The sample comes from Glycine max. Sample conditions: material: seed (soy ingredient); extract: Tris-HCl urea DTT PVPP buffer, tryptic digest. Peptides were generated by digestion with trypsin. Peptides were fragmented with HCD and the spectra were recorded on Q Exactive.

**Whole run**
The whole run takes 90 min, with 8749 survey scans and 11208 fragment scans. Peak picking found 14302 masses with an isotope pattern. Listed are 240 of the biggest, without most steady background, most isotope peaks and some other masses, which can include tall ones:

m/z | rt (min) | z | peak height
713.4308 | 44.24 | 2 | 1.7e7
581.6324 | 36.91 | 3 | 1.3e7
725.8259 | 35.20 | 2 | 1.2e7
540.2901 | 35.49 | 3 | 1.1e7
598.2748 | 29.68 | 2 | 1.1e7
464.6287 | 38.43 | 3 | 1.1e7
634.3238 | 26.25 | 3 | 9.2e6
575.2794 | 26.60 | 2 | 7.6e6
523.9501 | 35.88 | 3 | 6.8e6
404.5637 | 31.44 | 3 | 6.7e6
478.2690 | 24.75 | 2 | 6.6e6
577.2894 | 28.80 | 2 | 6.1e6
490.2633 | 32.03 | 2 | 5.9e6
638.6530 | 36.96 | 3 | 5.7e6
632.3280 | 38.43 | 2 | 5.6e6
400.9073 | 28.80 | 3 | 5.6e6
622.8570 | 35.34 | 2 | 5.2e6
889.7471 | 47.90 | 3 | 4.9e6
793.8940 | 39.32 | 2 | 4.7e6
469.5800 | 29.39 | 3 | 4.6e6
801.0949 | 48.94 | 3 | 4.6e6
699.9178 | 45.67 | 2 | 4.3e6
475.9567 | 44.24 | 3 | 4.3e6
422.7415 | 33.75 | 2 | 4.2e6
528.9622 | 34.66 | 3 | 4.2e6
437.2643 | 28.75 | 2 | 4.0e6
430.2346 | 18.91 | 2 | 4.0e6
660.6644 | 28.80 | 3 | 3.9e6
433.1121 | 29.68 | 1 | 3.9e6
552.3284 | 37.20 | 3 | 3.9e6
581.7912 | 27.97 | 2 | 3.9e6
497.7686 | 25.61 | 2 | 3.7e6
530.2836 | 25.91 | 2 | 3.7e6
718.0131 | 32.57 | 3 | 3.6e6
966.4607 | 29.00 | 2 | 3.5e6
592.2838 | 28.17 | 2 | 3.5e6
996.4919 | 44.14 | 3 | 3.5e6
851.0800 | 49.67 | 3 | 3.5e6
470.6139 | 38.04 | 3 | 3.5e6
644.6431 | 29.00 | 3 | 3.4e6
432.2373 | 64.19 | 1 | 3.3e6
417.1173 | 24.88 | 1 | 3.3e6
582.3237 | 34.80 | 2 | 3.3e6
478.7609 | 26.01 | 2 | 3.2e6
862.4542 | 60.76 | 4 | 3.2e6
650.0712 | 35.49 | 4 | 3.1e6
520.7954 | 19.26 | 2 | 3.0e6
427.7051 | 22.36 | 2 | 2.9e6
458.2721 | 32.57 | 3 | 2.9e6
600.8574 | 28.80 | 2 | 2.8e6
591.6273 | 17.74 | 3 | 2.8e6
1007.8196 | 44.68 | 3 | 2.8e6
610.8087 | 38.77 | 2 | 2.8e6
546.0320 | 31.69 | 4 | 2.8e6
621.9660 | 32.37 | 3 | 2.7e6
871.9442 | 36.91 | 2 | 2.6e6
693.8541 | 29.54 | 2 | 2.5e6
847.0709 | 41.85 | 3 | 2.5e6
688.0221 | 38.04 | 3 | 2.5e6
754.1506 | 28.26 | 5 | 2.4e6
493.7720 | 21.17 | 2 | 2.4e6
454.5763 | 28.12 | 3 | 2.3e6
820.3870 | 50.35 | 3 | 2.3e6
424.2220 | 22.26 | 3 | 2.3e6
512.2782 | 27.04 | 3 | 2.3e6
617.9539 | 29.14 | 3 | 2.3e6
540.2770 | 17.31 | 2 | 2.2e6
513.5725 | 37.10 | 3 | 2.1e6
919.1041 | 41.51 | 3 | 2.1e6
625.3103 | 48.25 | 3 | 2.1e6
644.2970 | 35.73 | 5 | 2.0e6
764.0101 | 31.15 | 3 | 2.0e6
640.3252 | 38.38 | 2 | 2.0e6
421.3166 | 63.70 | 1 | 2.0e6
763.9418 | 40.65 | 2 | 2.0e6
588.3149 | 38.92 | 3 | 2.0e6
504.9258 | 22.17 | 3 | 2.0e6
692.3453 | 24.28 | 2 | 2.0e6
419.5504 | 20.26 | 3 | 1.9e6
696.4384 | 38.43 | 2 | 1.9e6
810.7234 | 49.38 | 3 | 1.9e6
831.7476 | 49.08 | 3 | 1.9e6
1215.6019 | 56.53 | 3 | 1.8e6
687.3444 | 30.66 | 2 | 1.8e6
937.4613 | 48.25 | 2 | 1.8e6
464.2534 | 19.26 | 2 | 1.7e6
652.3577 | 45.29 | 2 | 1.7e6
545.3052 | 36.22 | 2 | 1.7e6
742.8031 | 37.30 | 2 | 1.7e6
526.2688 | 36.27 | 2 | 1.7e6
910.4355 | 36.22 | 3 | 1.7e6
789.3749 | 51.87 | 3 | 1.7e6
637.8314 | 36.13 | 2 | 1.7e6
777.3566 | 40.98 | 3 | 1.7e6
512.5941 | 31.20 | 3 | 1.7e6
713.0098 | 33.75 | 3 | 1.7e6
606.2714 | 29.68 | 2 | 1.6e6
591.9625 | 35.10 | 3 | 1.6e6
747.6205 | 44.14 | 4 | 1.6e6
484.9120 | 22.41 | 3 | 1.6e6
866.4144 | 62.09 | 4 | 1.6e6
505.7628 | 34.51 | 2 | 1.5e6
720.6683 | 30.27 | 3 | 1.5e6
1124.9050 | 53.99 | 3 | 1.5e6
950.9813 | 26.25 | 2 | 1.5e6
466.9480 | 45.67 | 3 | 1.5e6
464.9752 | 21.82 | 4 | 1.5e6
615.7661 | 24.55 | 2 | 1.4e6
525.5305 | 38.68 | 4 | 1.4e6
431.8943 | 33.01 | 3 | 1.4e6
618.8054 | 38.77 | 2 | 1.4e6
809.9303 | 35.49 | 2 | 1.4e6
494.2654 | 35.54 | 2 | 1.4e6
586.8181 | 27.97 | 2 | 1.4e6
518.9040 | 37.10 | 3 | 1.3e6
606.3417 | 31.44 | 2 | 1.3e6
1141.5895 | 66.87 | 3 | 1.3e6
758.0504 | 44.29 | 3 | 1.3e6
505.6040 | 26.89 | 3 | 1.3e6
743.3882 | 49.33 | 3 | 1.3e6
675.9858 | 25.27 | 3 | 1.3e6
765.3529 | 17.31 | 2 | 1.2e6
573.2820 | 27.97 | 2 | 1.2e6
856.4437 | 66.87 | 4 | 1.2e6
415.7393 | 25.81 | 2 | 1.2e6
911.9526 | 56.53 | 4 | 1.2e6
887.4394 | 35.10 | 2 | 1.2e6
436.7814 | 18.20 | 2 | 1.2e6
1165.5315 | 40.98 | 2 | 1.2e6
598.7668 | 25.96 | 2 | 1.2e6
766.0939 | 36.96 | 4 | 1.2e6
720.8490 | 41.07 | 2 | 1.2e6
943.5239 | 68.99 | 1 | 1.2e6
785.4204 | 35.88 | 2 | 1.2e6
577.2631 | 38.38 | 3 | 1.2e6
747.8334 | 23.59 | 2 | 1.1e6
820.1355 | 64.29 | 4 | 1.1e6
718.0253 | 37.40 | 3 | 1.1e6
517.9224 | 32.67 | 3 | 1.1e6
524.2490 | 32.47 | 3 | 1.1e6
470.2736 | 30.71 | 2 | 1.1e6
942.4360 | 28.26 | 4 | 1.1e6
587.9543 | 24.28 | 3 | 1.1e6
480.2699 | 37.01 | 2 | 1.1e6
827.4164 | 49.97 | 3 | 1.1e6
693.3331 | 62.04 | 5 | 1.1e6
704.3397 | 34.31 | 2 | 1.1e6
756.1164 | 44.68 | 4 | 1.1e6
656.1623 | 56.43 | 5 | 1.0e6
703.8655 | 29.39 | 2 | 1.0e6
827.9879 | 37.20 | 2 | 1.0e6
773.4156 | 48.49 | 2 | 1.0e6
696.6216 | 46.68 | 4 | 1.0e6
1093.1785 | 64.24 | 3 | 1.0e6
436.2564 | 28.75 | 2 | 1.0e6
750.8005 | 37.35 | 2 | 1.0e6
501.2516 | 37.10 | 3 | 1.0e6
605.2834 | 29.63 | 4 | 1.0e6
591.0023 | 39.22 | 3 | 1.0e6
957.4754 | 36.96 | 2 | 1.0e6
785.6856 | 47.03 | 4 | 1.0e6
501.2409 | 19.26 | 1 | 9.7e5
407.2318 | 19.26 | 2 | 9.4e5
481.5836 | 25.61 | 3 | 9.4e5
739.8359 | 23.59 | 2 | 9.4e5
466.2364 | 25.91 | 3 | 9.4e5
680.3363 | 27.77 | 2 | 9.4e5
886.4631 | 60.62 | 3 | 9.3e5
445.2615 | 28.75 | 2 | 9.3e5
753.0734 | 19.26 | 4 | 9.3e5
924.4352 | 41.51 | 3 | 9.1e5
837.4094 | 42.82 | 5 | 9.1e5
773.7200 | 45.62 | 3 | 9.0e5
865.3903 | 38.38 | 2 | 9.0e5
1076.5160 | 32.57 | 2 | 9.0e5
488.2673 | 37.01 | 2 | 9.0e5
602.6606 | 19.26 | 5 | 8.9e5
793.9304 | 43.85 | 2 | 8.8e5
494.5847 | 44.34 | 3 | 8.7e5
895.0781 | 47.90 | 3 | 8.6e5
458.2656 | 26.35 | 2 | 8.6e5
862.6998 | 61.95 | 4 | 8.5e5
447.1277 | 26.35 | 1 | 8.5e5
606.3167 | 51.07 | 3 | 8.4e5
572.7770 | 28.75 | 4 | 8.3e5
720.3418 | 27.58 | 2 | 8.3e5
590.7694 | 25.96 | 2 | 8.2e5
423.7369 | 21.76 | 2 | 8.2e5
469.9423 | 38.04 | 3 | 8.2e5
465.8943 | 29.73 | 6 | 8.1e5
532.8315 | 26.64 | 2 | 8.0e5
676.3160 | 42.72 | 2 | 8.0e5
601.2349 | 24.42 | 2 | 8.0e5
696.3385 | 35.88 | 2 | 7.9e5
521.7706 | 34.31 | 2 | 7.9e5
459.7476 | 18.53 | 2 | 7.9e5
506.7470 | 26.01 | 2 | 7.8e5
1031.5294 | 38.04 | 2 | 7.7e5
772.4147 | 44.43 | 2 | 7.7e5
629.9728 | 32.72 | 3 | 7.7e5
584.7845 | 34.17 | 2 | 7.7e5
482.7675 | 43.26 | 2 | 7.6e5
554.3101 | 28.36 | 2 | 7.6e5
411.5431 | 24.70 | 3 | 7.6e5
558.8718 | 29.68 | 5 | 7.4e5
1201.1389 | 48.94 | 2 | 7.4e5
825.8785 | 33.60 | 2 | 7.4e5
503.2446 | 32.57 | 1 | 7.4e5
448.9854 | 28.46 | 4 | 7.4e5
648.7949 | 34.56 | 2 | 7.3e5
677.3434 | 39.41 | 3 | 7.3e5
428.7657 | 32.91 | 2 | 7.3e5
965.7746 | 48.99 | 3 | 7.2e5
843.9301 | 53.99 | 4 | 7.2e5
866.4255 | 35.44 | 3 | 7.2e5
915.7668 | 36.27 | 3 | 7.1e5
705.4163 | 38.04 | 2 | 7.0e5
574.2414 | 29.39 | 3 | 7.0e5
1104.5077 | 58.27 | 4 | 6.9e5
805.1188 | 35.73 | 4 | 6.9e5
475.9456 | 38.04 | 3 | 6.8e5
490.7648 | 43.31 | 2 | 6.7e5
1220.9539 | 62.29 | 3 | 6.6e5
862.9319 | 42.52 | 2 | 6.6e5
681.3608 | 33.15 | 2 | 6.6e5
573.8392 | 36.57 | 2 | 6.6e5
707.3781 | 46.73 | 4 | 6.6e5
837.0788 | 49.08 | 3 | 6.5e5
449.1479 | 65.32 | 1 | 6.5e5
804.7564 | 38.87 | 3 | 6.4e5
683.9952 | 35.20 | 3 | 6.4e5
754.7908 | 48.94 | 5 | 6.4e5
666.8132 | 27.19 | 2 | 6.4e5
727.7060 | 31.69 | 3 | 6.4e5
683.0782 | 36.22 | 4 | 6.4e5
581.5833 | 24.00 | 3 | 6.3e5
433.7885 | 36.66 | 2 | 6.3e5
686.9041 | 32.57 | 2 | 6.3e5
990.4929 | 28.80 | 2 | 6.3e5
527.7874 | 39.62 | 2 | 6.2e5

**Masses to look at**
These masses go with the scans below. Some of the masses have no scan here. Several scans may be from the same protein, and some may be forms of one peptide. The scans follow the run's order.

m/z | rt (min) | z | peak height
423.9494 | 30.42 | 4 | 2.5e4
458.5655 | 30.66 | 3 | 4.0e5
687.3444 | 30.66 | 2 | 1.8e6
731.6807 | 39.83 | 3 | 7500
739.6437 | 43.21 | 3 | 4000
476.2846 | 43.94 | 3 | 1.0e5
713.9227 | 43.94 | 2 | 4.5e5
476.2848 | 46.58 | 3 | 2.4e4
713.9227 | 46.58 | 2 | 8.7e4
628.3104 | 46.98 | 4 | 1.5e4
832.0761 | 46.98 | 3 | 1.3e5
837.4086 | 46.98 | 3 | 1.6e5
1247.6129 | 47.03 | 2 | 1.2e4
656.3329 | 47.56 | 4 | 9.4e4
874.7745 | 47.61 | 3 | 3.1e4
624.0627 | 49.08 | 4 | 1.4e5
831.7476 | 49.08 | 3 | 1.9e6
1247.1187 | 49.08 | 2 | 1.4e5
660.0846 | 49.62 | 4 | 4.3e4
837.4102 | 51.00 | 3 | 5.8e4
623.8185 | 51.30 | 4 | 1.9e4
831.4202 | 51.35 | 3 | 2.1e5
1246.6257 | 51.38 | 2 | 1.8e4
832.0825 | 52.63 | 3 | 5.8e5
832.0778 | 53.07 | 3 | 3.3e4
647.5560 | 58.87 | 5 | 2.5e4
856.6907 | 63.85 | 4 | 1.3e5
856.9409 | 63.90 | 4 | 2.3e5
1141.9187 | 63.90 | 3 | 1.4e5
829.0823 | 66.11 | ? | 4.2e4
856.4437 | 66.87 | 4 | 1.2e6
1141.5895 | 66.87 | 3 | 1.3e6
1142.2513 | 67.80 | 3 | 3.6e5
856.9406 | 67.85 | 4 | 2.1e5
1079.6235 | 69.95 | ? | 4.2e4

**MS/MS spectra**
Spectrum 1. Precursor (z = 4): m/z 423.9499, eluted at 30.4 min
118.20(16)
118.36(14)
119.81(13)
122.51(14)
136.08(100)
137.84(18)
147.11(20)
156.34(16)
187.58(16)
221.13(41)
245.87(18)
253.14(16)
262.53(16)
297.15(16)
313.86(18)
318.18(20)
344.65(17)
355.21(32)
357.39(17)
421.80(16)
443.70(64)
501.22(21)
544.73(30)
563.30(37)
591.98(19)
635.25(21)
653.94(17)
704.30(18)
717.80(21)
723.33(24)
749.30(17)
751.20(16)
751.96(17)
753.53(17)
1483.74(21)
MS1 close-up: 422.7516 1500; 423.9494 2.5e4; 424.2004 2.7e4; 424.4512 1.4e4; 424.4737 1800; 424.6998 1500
Leading candidate: TFLGSVSDYC[Carbamidomethyl]AHHAK, 0.99
From: UspA domain-containing protein (LOC100804300, I1JFX0)
Peak assignments: Y immonium at 136.08; y7^2 at 443.70; a2 at 221.13; y5 at 563.30; y3 at 355.21; y9^2 at 544.73; y6 at 723.33; y8^2 at 501.22; internal FLG at 318.18; y1 at 147.11

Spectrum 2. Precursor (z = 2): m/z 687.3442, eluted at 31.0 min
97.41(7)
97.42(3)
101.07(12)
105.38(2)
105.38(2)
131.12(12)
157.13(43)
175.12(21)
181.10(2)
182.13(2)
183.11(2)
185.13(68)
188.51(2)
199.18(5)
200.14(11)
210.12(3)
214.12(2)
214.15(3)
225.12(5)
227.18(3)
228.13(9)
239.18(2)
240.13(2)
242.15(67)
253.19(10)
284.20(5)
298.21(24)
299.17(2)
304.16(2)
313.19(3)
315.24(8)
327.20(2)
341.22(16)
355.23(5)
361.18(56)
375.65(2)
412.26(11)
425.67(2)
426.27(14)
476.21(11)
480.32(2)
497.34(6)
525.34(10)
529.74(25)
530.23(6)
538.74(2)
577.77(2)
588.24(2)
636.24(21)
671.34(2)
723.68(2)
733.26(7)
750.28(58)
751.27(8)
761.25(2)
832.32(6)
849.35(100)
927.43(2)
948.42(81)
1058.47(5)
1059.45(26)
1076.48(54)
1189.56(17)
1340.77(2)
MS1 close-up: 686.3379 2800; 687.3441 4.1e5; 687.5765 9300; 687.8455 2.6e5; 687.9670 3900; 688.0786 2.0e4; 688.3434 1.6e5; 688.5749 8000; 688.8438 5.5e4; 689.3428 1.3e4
Leading candidate: ALIQVVNC[Carbamidomethyl]N[Deamidated]GER, 0.99
From: Glycinin G1 (GY1, P04776)
Peak assignments: y7 at 849.35; y8 at 948.42; b2 at 185.13; internal IQ at 242.15; y6 at 750.28; y3 at 361.18; y9 at 1076.48; a2 at 157.13; y9-NH3 at 1059.45; y9-H2O^2 at 529.74; b3 at 298.21; y1 at 175.12; y5 at 636.24; y10 at 1189.56; internal IQV at 341.22; b4 at 426.27; Q immonium at 101.07; internal QV-CO at 200.14; y4 at 476.21; b5 at 525.34; internal QV at 228.13; y6-NH3 at 733.26; a5 at 497.34; y9-NH3^2 at 530.23; y7-NH3 at 832.32; y9-H2O at 1058.47; internal LI-CO at 199.18; internal LIQ at 355.23; internal VVN at 313.19; internal IQ-CO at 214.15; internal LI at 227.18; y6^2 at 375.65; internal QVV at 327.20; internal VN at 214.12; y9^2 at 538.74; y2 at 304.16

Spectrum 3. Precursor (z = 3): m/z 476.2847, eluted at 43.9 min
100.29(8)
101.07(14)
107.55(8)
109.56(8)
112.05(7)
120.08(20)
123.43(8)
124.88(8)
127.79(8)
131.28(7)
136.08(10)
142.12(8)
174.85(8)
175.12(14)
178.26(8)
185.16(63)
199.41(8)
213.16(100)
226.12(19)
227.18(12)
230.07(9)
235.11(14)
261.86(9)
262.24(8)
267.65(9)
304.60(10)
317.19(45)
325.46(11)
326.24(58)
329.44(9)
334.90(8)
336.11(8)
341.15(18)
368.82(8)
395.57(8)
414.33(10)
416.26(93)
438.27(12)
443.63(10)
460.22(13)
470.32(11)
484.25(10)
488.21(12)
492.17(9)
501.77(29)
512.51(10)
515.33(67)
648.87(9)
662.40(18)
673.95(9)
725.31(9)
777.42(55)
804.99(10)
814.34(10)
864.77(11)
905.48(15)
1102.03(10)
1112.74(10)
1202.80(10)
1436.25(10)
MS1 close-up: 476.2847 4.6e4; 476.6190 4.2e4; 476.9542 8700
Leading candidate: VLIVPQN[Deamidated]FVVAAR, 0.99
From: Glycinin G1 (GY1, P04776)
Peak assignments: b2 at 213.16; y4 at 416.26; y5 at 515.33; a2 at 185.16; b3 at 326.24; y7 at 777.42; y3 at 317.19; y9^2 at 501.77; F immonium at 120.08; internal PQ at 226.12; y6 at 662.40; internal PQN[Deamidated] at 341.15; y8 at 905.48; Q immonium at 101.07; y1 at 175.12; internal PQN[Deamidated]F at 488.21; internal LI at 227.18; internal IVPQ at 438.27

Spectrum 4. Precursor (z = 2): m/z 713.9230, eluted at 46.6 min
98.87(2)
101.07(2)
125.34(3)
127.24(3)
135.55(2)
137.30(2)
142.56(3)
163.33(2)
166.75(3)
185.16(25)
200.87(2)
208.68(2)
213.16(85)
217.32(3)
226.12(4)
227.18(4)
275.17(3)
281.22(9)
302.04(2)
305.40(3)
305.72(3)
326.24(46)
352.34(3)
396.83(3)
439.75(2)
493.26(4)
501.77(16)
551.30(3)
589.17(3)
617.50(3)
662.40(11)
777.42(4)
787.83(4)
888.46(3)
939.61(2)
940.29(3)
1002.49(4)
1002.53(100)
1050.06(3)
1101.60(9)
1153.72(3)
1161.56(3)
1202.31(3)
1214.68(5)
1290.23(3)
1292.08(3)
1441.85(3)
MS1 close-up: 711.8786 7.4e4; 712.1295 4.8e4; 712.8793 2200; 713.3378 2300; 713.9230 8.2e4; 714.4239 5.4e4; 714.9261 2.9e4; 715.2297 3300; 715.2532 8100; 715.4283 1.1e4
Same neutral mass as scan 3, in a different charge state, but 3 min later. Recurring here: that scan's b2, b3, y6, y7 and y9^2.
Leading candidate: VLIVPQN[Deamidated]FVVAAR, 0.85
From: Glycinin G1 (GY1, P04776)
Peak assignments: y9 at 1002.53; b2 at 213.16; b3 at 326.24; a2 at 185.16; y9^2 at 501.77; y6 at 662.40; y10 at 1101.60; y11 at 1214.68; internal PQ at 226.12; y7 at 777.42; internal LI at 227.18; y9-NH3^2 at 493.26; y8-NH3 at 888.46; y10^2 at 551.30; Q immonium at 101.07

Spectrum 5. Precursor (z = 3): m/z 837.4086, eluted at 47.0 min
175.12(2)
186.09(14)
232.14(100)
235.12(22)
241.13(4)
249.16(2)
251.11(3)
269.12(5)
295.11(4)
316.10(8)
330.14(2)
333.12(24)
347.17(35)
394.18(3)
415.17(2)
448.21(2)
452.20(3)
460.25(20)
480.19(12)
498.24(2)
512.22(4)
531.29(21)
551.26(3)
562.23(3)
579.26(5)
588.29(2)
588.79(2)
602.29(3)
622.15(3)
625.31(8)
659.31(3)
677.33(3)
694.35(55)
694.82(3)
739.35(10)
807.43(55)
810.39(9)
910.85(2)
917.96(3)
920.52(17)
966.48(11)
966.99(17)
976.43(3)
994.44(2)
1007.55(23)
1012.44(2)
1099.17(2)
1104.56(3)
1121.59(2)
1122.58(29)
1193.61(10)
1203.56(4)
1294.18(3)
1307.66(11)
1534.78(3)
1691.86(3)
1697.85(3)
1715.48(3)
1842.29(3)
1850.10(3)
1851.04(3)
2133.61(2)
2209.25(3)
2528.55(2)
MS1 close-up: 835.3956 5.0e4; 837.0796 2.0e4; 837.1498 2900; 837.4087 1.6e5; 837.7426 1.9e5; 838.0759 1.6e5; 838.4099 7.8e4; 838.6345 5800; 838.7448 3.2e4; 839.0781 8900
Leading candidate: NAM[Oxidation]FVPHYNLNAN[Deamidated]SIIYALN[Deamidated]GR, 0.99
From: Glycinin G1 (GY1, P04776) (or a close relative)
Peak assignments: y2 at 232.14; y6 at 694.35; y7 at 807.43; y3 at 347.17; y10 at 1122.58; b3 at 333.12; y9 at 1007.55; internal PH at 235.12; y5 at 531.29; y4 at 460.25; y8 at 920.52; y17^2 isotope at 966.99; b2 at 186.09; b4 at 480.19; y17^2 at 966.48; y12 at 1307.66; internal PHYNLN at 739.35; y11 at 1193.61; b3-NH3 at 316.10; internal PHYNL at 625.31; b3-CH4SO at 269.12; b5 at 579.26; internal PHYN at 512.22; internal M[Oxidation]F at 295.11; b10 at 1203.56; y14 at 1534.78; b12^2 at 694.82; b8 at 976.43; y15 at 1697.85; y16^2 at 917.96; y10-H2O at 1104.56; internal M[Oxidation]FV at 394.18; b5-NH3 at 562.23; b10^2 at 602.29; a4 at 452.20; y6-NH3 at 677.33; b11^2 at 659.31; a5 at 551.26; y1 at 175.12; internal HYN at 415.17; y3-NH3 at 330.14

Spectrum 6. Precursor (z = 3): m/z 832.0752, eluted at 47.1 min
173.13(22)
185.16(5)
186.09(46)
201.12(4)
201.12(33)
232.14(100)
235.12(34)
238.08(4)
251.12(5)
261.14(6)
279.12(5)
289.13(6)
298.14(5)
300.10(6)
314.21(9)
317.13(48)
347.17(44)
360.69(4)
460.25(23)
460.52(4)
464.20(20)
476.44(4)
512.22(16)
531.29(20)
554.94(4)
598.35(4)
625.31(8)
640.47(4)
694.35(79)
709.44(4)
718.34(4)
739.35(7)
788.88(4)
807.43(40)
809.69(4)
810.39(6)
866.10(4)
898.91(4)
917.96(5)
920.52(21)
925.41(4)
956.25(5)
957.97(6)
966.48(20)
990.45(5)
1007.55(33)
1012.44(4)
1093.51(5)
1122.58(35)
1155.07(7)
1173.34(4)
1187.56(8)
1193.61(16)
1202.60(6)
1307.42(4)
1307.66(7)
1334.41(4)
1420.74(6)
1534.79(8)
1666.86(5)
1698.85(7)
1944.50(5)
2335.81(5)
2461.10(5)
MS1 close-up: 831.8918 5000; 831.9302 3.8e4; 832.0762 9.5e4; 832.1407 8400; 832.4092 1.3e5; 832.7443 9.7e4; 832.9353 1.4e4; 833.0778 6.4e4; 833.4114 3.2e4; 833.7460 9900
Relative to scan 5, the neutral mass is about 16.00 Da lighter. Recurring here: scan 5's y8, y9, y10, y11, y12, y14, y16^2 and y17^2. Shifted by that mass: scan 5's b3 to 317.13, b4 to 464.20, b10 to 1187.56.
Leading candidate: NAMFVPHYNLNAN[Deamidated]SIIYALN[Deamidated]GR, 0.99
From: Glycinin G1 (GY1, P04776) (or a close relative)
Peak assignments: y2 at 232.14; y6 at 694.35; b3 at 317.13; b2 at 186.09; y3 at 347.17; y7 at 807.43; y10 at 1122.58; internal PH at 235.12; internal SI at 201.12; y9 at 1007.55; y4 at 460.25; internal SI-CO at 173.13; y8 at 920.52; y17^2 at 966.48; y5 at 531.29; b4 at 464.20; internal PHYN at 512.22; y11 at 1193.61; internal SII at 314.21; b10 at 1187.56; y14 at 1534.79; internal PHYNL at 625.31; y12 at 1307.66; y20^2 at 1155.07; internal PHYNLN at 739.35; y17-NH3^2 at 957.97; a3 at 289.13; b3-NH3 at 300.10; y13 at 1420.74; y16^2 at 917.96; internal MF at 279.12; internal MF-CO at 251.12

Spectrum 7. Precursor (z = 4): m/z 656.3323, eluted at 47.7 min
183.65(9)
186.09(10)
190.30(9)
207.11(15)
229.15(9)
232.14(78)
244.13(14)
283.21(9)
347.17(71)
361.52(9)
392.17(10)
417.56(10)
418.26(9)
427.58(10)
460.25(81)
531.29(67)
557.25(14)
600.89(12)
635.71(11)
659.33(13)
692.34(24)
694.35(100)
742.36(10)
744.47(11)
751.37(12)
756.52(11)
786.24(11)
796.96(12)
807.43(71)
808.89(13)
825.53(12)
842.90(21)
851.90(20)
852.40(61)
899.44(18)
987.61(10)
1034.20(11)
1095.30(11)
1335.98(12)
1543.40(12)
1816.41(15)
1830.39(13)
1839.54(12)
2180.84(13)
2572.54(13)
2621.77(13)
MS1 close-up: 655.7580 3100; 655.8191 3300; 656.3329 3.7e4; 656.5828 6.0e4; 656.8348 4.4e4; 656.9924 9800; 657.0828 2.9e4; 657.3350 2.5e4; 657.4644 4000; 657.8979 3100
Against scan 6, the neutral mass is about 128.10 Da heavier. Recurring here: that scan's y2, y3, y4, y5, y6 and y7.
Leading candidate: KN[Deamidated]AMFVPHYNLNANSIIYALN[Deamidated]GR, 0.85
From: Glycinin G1 (GY1, P04776) (or a close relative)
Peak assignments: y6 at 694.35; y4 at 460.25; y2 at 232.14; y3 at 347.17; y7 at 807.43; y5 at 531.29; b6 at 692.34; b15-H2O^2 at 842.90; b15^2 at 851.90; b16-H2O^2 at 899.44; b2 at 244.13; b13^2 at 751.37; internal NA at 186.09; b13-H2O^2 at 742.36

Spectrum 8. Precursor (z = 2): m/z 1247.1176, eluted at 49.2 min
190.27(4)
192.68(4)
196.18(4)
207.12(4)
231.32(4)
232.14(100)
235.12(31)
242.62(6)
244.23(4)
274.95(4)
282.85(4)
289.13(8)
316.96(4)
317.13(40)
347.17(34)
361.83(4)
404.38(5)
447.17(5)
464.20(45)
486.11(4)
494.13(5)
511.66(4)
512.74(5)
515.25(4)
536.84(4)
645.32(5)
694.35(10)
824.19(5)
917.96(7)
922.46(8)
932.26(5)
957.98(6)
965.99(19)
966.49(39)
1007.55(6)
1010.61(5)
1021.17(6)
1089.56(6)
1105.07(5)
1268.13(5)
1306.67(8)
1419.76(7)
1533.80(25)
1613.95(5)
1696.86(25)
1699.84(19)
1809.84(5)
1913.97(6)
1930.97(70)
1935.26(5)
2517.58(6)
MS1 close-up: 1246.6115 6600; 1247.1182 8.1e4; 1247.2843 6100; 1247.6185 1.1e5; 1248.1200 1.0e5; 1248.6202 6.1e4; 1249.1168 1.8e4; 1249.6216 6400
Relative to scan 6, this peptide measures about 0.98 Da lighter. Shared peaks include that scan's b3, b4, y2, y3, y6 and y9. Shifted by that mass, divided by the ion's charge: that scan's y12 to 1306.67, y13 to 1419.76, y14 to 1533.80, y17^2 to 965.99.
Leading candidate: NAMFVPHYNLNANSIIYALN[Deamidated]GR, 0.99
From: Glycinin G1 (GY1, P04776) (or a close relative)
Peak assignments: y2 at 232.14; y17 at 1930.97; b4 at 464.20; b3 at 317.13; y17^2 isotope at 966.49; y3 at 347.17; internal PH at 235.12; y15 at 1696.86; y14 at 1533.80; y17^2 at 965.99; y6 at 694.35; a3 at 289.13; y12 at 1306.67; y13 at 1419.76; y9 at 1007.55; b4-NH3 at 447.17; y12-NH3^2 at 645.32; internal PH-CO at 207.12

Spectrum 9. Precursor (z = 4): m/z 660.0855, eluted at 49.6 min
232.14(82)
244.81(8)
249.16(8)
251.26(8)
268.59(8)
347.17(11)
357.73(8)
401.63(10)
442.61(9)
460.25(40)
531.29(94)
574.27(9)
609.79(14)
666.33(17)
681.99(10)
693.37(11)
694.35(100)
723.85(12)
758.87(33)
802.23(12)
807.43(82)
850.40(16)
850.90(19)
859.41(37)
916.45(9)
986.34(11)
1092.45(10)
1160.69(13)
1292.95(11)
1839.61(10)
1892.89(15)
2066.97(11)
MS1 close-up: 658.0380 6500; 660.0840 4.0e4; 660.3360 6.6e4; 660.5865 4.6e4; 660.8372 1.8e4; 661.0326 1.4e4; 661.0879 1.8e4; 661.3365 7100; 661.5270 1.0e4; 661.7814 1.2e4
Against scan 7, the neutral mass is about 15.01 Da heavier. Recurring here: scan 7's y2, y3, y4, y5, y6 and y7. Shifted by that mass, divided by the ion's charge: scan 7's b13^2 to 758.87, b15^2 to 859.41.
Leading candidate: KNAM[Oxidation]FVPHYNLNANSIIYALN[Deamidated]GR, 0.90
From: Glycinin G1 (GY1, P04776) (or a close relative)
Peak assignments: y6 at 694.35; y5 at 531.29; y2 at 232.14; y7 at 807.43; y4 at 460.25; b15^2 at 859.41; b13^2 at 758.87; b15-NH3^2 at 850.90; b11^2 at 666.33; b15-H2O^2 at 850.40; b10^2 at 609.79; y3 at 347.17

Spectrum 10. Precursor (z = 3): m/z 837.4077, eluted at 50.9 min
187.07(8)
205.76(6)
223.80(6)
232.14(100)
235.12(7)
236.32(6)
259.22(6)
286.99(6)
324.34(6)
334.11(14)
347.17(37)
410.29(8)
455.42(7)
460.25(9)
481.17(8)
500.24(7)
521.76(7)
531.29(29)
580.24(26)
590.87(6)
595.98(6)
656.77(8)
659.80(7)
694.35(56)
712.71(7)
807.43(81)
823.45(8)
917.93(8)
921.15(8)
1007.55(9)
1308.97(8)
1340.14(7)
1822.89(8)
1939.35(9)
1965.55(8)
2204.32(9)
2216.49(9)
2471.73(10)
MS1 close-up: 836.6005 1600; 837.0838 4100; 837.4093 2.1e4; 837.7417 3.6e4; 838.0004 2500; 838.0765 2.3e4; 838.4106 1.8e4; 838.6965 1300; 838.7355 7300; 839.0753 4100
Same precursor as scan 5, but 4 min later. A modification may sit on another residue here, which would move the fragments between the two sites. Recurring here: scan 5's y2, y3, y4, y5, y6, y7 and y9.
Leading candidate: N[Deamidated]AM[Oxidation]FVPHYNLNANSIIYALN[Deamidated]GR, 0.98
From: Glycinin G1 (GY1, P04776) (or a close relative)
Peak assignments: y2 at 232.14; y7 at 807.43; y6 at 694.35; y3 at 347.17; y5 at 531.29; b5 at 580.24; b3 at 334.11; y9 at 1007.55; y4 at 460.25; b2 at 187.07; b4 at 481.17; internal PH at 235.12; b11^2 at 659.80

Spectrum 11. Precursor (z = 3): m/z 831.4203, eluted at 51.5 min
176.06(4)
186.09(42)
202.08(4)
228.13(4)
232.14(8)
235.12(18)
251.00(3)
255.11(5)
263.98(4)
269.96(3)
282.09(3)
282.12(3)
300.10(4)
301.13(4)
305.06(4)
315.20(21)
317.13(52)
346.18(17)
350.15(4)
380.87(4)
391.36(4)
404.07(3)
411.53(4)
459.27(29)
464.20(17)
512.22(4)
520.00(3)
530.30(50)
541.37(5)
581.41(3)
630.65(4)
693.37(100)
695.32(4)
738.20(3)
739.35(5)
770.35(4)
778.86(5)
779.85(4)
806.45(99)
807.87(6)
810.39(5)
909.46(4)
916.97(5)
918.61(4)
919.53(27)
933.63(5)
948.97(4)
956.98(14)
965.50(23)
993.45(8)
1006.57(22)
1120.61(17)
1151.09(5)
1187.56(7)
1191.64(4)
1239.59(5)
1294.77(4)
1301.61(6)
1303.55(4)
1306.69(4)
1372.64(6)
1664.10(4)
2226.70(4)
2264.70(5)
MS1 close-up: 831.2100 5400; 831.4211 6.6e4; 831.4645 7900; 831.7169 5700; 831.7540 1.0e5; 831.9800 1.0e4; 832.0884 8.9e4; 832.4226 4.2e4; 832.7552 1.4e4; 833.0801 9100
Against scan 8, this peptide measures about 0.98 Da lighter. Shared peaks include that scan's b3, b4 and y2. Shifted by that mass, divided by the ion's charge: that scan's y3 to 346.18, y6 to 693.37, y9 to 1006.57, y17^2 to 965.50.
Leading candidate: NAMFVPHYNLNANSIIYALNGR, 0.99
From: Glycinin G1 (GY1, P04776) (or a close relative)
Peak assignments: y6 at 693.37; y7 at 806.45; b3 at 317.13; y5 at 530.30; b2 at 186.09; y4 at 459.27; y8 at 919.53; y17^2 at 965.50; y9 at 1006.57; internal PH at 235.12; y10 at 1120.61; y3 at 346.18; b4 at 464.20; y17-NH3^2 at 956.98; y2 at 232.14; b10 at 1187.56; b11 at 1301.61; b12 at 1372.64; internal PHYNLN at 739.35; y16^2 at 916.97; internal PHYN at 512.22; internal NL at 228.13; y11 at 1191.64; internal AMF at 350.15; b3-NH3 at 300.10; internal HY at 301.13; internal NS at 202.08

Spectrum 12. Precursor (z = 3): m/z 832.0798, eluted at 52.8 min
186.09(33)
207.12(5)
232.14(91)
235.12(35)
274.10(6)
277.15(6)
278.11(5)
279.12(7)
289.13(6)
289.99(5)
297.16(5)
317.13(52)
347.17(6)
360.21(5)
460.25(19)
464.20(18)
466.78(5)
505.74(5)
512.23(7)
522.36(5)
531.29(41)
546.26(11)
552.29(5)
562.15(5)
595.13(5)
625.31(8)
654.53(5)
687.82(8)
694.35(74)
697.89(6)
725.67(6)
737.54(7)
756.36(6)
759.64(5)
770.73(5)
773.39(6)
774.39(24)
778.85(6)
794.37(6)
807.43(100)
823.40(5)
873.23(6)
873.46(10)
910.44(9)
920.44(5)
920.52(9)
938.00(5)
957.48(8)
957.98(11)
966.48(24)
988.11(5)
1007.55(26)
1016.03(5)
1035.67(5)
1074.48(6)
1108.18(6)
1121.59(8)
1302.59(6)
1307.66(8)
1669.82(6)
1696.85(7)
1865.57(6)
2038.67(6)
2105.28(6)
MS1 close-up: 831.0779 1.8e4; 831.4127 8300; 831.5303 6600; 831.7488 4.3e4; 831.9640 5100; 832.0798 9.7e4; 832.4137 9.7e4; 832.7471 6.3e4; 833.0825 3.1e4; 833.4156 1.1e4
Same precursor as scan 6, but 6 min later. A modification may sit on another residue here, which would move the fragments between the two sites. The peaks in common include scan 6's y4, y5, y6, y7, y8, y9, y12 and y17^2.
Leading candidate: NAMFVPHYNLN[Deamidated]ANSIIYALN[Deamidated]GR, 0.98
From: Glycinin G1 (GY1, P04776) (or a close relative)
Peak assignments: y7 at 807.43; y2 at 232.14; y6 at 694.35; b3 at 317.13; y5 at 531.29; internal PH at 235.12; b2 at 186.09; y9 at 1007.55; y17^2 at 966.48; y4 at 460.25; b4 at 464.20; y17-H2O^2 isotope at 957.98; y8 at 920.52; internal PHYNL at 625.31; y10 at 1121.59; y17-H2O^2 at 957.48; y12 at 1307.66; internal MF at 279.12; internal PHYN at 512.23; y3 at 347.17; b14-H2O^2 at 778.85; b11 at 1302.59; a3 at 289.13; b9 at 1074.48; internal IY at 277.15; y10-H2O^2 at 552.29; internal PH-CO at 207.12; internal YN at 278.11

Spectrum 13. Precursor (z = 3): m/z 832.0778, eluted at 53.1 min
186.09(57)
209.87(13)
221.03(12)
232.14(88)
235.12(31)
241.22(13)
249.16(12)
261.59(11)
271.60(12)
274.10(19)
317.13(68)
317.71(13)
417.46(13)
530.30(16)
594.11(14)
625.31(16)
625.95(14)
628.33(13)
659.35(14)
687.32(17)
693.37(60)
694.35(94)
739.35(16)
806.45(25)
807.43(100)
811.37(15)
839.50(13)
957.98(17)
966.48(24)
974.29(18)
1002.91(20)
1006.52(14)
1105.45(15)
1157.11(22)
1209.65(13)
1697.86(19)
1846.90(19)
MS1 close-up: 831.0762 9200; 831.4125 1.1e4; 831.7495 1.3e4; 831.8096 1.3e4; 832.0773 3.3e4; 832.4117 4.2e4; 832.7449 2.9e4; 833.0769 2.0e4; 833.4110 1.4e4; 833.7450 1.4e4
Leading candidate: NAMFVPHYN[Deamidated]LNANSIIYALN[Deamidated]GR, 0.35; or NAMFVPHYNLN[Deamidated]ANSIIYALN[Deamidated]GR, 0.30; or NAMFVPHYN[Deamidated]LNAN[Deamidated]SIIYALNGR, 0.10; or NAMFVPHYNLN[Deamidated]AN[Deamidated]SIIYALNGR, 0.10
The peaks do not settle the modification site.
From: Glycinin G1 (GY1, P04776) (or a close relative), if the peptide is right
Peak assignments, assuming the first: y7 at 807.43; y6 at 694.35; y2 at 232.14; b3 at 317.13; b2 at 186.09; internal PH at 235.12; y17^2 at 966.48; y15 at 1697.86; b12^2 at 687.32

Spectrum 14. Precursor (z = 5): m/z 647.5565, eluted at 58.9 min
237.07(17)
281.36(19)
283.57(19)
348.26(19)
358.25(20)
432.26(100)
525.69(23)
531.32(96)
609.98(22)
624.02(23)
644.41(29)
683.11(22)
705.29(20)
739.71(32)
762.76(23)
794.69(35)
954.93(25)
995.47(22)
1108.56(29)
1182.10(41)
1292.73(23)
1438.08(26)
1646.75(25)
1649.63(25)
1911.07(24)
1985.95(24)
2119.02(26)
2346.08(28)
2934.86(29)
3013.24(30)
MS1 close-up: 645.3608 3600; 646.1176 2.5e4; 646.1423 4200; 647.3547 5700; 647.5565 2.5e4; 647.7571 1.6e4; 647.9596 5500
Leading candidate: no reliable match

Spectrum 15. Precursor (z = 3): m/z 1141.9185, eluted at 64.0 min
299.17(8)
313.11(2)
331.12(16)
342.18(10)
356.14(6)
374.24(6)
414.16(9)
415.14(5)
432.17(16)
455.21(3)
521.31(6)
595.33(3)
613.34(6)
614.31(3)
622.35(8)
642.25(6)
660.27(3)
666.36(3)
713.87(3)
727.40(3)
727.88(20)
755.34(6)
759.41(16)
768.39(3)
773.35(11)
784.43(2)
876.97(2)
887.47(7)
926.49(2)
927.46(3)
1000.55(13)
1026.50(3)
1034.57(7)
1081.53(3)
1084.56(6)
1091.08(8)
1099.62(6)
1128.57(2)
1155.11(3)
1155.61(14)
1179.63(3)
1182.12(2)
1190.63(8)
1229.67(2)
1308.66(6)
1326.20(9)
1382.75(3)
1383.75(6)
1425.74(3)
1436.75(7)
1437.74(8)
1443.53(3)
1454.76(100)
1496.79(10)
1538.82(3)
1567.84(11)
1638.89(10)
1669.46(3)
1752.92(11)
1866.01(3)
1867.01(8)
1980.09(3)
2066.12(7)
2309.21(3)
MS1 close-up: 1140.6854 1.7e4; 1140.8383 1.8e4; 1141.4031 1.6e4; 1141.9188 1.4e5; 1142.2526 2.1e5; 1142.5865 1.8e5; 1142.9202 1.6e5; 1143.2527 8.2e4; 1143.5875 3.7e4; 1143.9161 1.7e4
Leading candidate: TNDTPMIGTLAGAN[Deamidated]SLLNALPEEVIQHTFNLK, 0.98
From: Glycinin G1 (GY1, P04776)
Peak assignments: y12 at 1454.76; y12^2 at 727.88; y6 at 759.41; b4 at 432.17; b3 at 331.12; y8 at 1000.55; y13 at 1567.84; y15 at 1752.92; b7 at 773.35; y14 at 1638.89; internal PMI at 342.18; y28^2 at 1496.79; b4-H2O at 414.16; y25^2 at 1326.20; y5 at 622.35; y22^2 at 1190.63; y12-NH3 at 1437.74; internal LNA at 299.17; y19^2 at 1091.08; y18 at 2066.12; y7 at 887.47; y12-H2O at 1436.75; internal PEE at 356.14; b6-H2O at 642.25; y3 at 374.24; y9 at 1099.62; b7-H2O at 755.34; y4 at 521.31; internal PMIGTL at 613.34; b4-NH3 at 415.14; y21^2 at 1155.11; y26^2 at 1382.75; b6 at 660.27; internal PEEV at 455.21; y21 at 2309.21; y16 at 1866.01; b10-H2O at 1026.50; y13^2 at 784.43; y15^2 at 876.97; y22-NH3^2 at 1182.12; b3-H2O at 313.11

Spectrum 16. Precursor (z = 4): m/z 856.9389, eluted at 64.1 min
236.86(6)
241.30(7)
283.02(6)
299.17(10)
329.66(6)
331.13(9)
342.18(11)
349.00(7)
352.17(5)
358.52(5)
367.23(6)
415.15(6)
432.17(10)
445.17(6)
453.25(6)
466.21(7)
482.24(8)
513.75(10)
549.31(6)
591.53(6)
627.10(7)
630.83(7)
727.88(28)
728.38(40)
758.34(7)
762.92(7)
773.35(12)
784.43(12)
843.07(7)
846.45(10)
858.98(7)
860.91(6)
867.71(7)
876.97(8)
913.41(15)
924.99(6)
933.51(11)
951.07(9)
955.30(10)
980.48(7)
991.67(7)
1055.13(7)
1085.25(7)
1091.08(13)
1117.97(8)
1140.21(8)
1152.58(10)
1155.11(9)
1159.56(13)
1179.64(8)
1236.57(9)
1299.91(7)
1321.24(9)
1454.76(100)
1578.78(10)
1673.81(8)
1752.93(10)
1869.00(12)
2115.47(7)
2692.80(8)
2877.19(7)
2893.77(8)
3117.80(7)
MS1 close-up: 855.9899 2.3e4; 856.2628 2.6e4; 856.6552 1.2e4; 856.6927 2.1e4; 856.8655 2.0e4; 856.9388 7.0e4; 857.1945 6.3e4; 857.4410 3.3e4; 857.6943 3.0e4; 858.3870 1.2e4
Leading candidate: TNDTPMIGTLAGAN[Deamidated]SLLNALPEEVIQHTFNLK with an M+1 precursor, 0.90
From: Glycinin G1 (GY1, P04776)
Peak assignments: y12 at 1454.76; y12^2 isotope at 728.38; y12^2 at 727.88; b9-H2O at 913.41; y19^2 at 1091.08; y13^2 at 784.43; b7 at 773.35; internal PMI at 342.18; y16^2 at 933.51; b4 at 432.17; internal LNA at 299.17; y15 at 1752.93; y21^2 at 1155.11; b3 at 331.13; y15^2 at 876.97; y11^3 at 453.25; internal DTPM at 445.17; b4-NH3 at 415.15

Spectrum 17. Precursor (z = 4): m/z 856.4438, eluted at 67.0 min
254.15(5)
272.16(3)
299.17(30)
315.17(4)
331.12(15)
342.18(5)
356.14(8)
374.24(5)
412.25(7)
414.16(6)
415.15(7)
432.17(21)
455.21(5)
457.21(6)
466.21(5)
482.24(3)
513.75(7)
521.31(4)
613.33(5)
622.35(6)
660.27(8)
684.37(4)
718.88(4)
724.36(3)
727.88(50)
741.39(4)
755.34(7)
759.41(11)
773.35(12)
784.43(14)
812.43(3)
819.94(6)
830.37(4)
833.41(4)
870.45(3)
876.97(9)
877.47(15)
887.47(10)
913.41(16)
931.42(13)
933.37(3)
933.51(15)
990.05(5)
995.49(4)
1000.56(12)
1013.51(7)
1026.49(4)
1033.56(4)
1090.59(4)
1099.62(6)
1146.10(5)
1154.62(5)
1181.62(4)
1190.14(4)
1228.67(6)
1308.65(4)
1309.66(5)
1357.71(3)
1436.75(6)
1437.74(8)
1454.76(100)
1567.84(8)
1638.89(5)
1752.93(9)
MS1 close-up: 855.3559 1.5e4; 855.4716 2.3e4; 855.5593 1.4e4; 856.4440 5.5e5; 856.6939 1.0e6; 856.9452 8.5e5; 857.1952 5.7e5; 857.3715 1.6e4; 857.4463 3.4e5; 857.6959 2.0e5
Against scan 15, the neutral mass is about 0.99 Da lighter. Recurring here: scan 15's y9, y12, y12^2, y13, y13^2, y14, y15 and y15^2. Shifted by that mass, divided by the ion's charge: scan 15's y19^2 to 1090.59, y21^2 to 1154.62, y22^2 to 1190.14.
Leading candidate: TNDTPMIGTLAGANSLLNALPEEVIQHTFNLK, 0.99
From: Glycinin G1 (GY1, P04776)
Peak assignments: y12 at 1454.76; y12^2 at 727.88; internal LNA at 299.17; b4 at 432.17; b9-H2O at 913.41; y16^2 at 933.51; b3 at 331.12; y15^2 isotope at 877.47; y13^2 at 784.43; b9 at 931.42; y8 at 1000.56; b7 at 773.35; y6 at 759.41; y7 at 887.47; y15^2 at 876.97; y15 at 1752.93; y12-NH3 at 1437.74; y13 at 1567.84; b6 at 660.27; internal PEE at 356.14; b4-NH3 at 415.15; internal LLNA at 412.25; b7-H2O at 755.34; y14^2 at 819.94; y5 at 622.35; y12-H2O at 1436.75; y9 at 1099.62; b4-H2O at 414.16; y10 at 1228.67; internal IGT-H2O at 254.15; y21-NH3^2 at 1146.10; internal PEEV at 455.21; y21^2 at 1154.62; y3 at 374.24; y14 at 1638.89; internal PMI at 342.18; y17^2 at 990.05; b8 at 830.37; y4 at 521.31; y22-NH3^2 at 1181.62; y12-H2O^2 at 718.88; y19^2 at 1090.59; y18^2 at 1033.56; internal NSL at 315.17; b10-H2O at 1026.49; y22^2 at 1190.14; y11 at 1357.71; internal IGT at 272.16; y7-NH3 at 870.45

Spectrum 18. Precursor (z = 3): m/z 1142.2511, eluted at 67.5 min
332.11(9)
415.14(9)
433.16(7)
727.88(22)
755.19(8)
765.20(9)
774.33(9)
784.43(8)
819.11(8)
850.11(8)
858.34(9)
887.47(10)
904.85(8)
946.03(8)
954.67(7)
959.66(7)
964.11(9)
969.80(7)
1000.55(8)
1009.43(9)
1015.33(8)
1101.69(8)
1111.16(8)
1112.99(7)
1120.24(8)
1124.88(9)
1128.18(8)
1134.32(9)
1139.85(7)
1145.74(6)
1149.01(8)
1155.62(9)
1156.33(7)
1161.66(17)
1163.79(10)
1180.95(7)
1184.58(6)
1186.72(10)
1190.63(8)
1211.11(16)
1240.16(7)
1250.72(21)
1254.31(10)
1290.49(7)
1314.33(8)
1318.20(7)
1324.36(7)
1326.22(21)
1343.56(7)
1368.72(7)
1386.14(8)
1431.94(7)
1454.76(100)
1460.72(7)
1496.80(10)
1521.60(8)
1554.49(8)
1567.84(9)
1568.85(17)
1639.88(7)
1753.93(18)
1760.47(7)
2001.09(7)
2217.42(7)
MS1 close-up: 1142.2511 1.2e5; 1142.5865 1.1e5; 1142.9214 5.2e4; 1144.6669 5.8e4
Relative to scan 15, this peptide measures about 1.00 Da heavier. Recurring here: scan 15's y7, y8, y12, y12^2, y13, y13^2, y22^2 and y28^2. Shifted by that mass: that scan's b7 to 774.33.
Leading candidate: TN[Deamidated]DTPMIGTLAGANSLLN[Deamidated]ALPEEVIQHTFNLK, 0.80; or TN[Deamidated]DTPMIGTLAGAN[Deamidated]SLLNALPEEVIQHTFNLK, 0.05
The peaks do not settle the modification site.
From: Glycinin G1 (GY1, P04776)
Peak assignments, assuming the first: y12 at 1454.76; y12^2 at 727.88; y13 isotope at 1568.85; y28^2 at 1496.80; y7 at 887.47; b7 at 774.33; y13 at 1567.84; b3 at 332.11; b4-H2O at 415.14; y8 at 1000.55; y13^2 at 784.43; y22^2 at 1190.63; b4 at 433.16

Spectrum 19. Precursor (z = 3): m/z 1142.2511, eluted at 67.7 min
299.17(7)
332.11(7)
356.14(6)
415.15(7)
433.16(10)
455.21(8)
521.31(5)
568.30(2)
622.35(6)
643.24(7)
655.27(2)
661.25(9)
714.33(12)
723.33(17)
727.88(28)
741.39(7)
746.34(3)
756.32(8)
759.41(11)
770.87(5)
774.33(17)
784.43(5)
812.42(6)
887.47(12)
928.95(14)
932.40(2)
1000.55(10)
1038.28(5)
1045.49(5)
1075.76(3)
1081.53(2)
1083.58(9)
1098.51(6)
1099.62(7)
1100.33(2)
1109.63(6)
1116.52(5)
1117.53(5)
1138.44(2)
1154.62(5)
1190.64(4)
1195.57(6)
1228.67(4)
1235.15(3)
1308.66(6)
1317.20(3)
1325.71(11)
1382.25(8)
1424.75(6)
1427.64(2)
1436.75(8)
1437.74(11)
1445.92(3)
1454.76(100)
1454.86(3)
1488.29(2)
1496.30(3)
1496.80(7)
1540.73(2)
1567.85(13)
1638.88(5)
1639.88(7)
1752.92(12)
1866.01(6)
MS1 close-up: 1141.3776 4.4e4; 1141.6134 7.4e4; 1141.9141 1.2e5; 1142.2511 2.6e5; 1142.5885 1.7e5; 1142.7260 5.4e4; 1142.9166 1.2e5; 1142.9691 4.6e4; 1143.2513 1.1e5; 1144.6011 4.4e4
Leading candidate: TN[Deamidated]DTPMIGTLAGANSLLNALPEEVIQHTFNLK with an M+1 precursor, 0.90
From: Glycinin G1 (GY1, P04776)
Peak assignments: y12 at 1454.76; y12^2 at 727.88; b7 at 774.33; y13 at 1567.85; y15 at 1752.92; y7 at 887.47; y25^2 at 1325.71; y6 at 759.41; y12-NH3 at 1437.74; b4 at 433.16; y8 at 1000.55; b6 at 661.25; b7-H2O at 756.32; internal PEEV at 455.21; y26^2 at 1382.25; y12-H2O at 1436.75; y14 isotope at 1639.88; y9 at 1099.62; internal LNA at 299.17; y28^2 isotope at 1496.80; b3 at 332.11; b6-H2O at 643.24; b4-H2O at 415.15; b11-H2O at 1098.51; y5 at 622.35; y16 at 1866.01; internal PEE at 356.14; y21^2 at 1154.62; y4 at 521.31; y13^2 at 784.43; b10 at 1045.49; y14 at 1638.88; b11 isotope at 1117.53; b11 at 1116.52; y10 at 1228.67; a7 at 746.34; y25-NH3^2 at 1317.20; y28^2 at 1496.30; b15-H2O at 1427.64; b9 at 932.40; internal PEEVI at 568.30; b16-H2O at 1540.73

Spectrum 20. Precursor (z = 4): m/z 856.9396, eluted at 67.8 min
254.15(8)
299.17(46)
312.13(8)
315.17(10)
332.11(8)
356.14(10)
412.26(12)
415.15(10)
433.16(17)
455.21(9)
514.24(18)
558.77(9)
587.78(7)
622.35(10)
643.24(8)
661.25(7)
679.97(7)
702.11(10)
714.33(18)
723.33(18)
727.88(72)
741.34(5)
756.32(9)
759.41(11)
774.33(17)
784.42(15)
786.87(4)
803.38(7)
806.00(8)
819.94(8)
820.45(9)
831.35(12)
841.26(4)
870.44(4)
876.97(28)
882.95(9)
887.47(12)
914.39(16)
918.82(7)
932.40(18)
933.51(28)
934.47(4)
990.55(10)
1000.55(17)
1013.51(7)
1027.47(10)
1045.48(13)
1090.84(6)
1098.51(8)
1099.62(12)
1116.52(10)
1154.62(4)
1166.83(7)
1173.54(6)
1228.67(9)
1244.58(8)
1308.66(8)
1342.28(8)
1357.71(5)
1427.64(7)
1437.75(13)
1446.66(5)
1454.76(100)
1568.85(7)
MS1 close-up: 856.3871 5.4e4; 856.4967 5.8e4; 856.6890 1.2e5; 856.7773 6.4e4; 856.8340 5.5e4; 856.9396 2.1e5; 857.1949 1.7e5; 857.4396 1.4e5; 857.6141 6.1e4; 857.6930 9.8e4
Leading candidate: TN[Deamidated]DTPMIGTLAGANSLLNALPEEVIQHTFNLK with an M+1 precursor, 0.90
From: Glycinin G1 (GY1, P04776)
Peak assignments: y12 at 1454.76; y12^2 at 727.88; internal LNA at 299.17; y15^2 at 876.97; y16^2 at 933.51; b9 at 932.40; internal QHTF at 514.24; b7 at 774.33; b4 at 433.16; y8 at 1000.55; b9-H2O at 914.39; y13^2 at 784.42; b10 at 1045.48; y7 at 887.47; internal LLNA at 412.26; b8 at 831.35; y9 at 1099.62; y6 at 759.41; b10-H2O at 1027.47; b11 at 1116.52; internal PEE at 356.14; b4-H2O at 415.15; y5 at 622.35; internal NSL at 315.17; b7-H2O at 756.32; y10 at 1228.67; y14^2 isotope at 820.45; internal PEEV at 455.21; b13 at 1244.58; b3 at 332.11; y14^2 at 819.94; b11-H2O at 1098.51; b6-H2O at 643.24; b6 at 661.25; b15-H2O at 1427.64; b12 at 1173.54; y11 at 1357.71; y21^2 at 1154.62; y7-NH3 at 870.44

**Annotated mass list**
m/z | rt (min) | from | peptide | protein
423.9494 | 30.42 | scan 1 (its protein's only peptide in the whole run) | TFLGSVSDYC[Carbamidomethyl]AHHAK | UspA domain-containing protein (I1JFX0) (rests on one peptide)
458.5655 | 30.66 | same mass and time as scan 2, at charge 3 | ALIQVVNC[Carbamidomethyl]N[Deamidated]GER | GY1
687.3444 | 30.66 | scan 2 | ALIQVVNC[Carbamidomethyl]N[Deamidated]GER | GY1
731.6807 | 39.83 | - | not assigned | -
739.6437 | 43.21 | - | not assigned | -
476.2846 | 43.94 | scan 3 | VLIVPQN[Deamidated]FVVAAR | GY1
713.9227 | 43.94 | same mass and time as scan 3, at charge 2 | VLIVPQN[Deamidated]FVVAAR | GY1
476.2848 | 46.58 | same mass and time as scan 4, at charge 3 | VLIVPQN[Deamidated]FVVAAR | GY1
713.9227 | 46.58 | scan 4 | VLIVPQN[Deamidated]FVVAAR | GY1
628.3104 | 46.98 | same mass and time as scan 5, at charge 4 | NAM[Oxidation]FVPHYNLNAN[Deamidated]SIIYALN[Deamidated]GR | GY1 (or a close relative)
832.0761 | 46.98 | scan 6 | NAMFVPHYNLNAN[Deamidated]SIIYALN[Deamidated]GR | GY1 (or a close relative)
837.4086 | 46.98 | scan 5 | NAM[Oxidation]FVPHYNLNAN[Deamidated]SIIYALN[Deamidated]GR | GY1 (or a close relative)
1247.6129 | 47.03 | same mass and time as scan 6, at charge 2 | NAMFVPHYNLNAN[Deamidated]SIIYALN[Deamidated]GR | GY1 (or a close relative)
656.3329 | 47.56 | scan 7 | KN[Deamidated]AMFVPHYNLNANSIIYALN[Deamidated]GR | GY1 (or a close relative)
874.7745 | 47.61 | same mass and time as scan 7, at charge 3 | KN[Deamidated]AMFVPHYNLNANSIIYALN[Deamidated]GR | GY1 (or a close relative)
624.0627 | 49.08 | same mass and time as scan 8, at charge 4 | NAMFVPHYNLNANSIIYALN[Deamidated]GR | GY1 (or a close relative)
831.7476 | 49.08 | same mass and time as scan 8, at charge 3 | NAMFVPHYNLNANSIIYALN[Deamidated]GR | GY1 (or a close relative)
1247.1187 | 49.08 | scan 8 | NAMFVPHYNLNANSIIYALN[Deamidated]GR | GY1 (or a close relative)
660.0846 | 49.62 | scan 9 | KNAM[Oxidation]FVPHYNLNANSIIYALN[Deamidated]GR | GY1 (or a close relative)
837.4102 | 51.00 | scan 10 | N[Deamidated]AM[Oxidation]FVPHYNLNANSIIYALN[Deamidated]GR | GY1 (or a close relative)
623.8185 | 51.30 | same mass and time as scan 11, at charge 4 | NAMFVPHYNLNANSIIYALNGR | GY1 (or a close relative)
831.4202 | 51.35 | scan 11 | NAMFVPHYNLNANSIIYALNGR | GY1 (or a close relative)
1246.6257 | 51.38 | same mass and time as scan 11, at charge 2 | NAMFVPHYNLNANSIIYALNGR | GY1 (or a close relative)
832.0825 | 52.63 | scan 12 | NAMFVPHYNLN[Deamidated]ANSIIYALN[Deamidated]GR | GY1 (or a close relative)
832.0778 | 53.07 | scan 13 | NAMFVPHYN[Deamidated]LNANSIIYALN[Deamidated]GR (only a guess) | GY1 (or a close relative), if the peptide is right
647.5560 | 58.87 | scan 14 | not assigned | -
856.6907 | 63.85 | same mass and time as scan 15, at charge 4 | TNDTPMIGTLAGAN[Deamidated]SLLNALPEEVIQHTFNLK | GY1
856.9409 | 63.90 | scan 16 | TNDTPMIGTLAGAN[Deamidated]SLLNALPEEVIQHTFNLK with an M+1 precursor | GY1
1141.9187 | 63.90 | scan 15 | TNDTPMIGTLAGAN[Deamidated]SLLNALPEEVIQHTFNLK | GY1
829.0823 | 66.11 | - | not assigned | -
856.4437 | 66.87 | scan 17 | TNDTPMIGTLAGANSLLNALPEEVIQHTFNLK | GY1
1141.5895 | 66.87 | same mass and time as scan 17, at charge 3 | TNDTPMIGTLAGANSLLNALPEEVIQHTFNLK | GY1
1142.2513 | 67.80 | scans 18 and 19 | TN[Deamidated]DTPMIGTLAGANSLLNALPEEVIQHTFNLK with an M+1 precursor | GY1
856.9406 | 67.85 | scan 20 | TN[Deamidated]DTPMIGTLAGANSLLNALPEEVIQHTFNLK with an M+1 precursor | GY1
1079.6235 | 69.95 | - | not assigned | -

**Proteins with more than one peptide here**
- Scans 2, 3, 4, 5, 6, 7, 8, 9, 10, 11, 12, 15, 16, 17, 18, 19 and 20: 5 peptides of Glycinin G1 (GY1, P04776). These scans cover residues 366-400, 411-423 and 436-467 of its 495 residues. 2 of the peptides could also come from a close relative. Scan 13 may belong here too.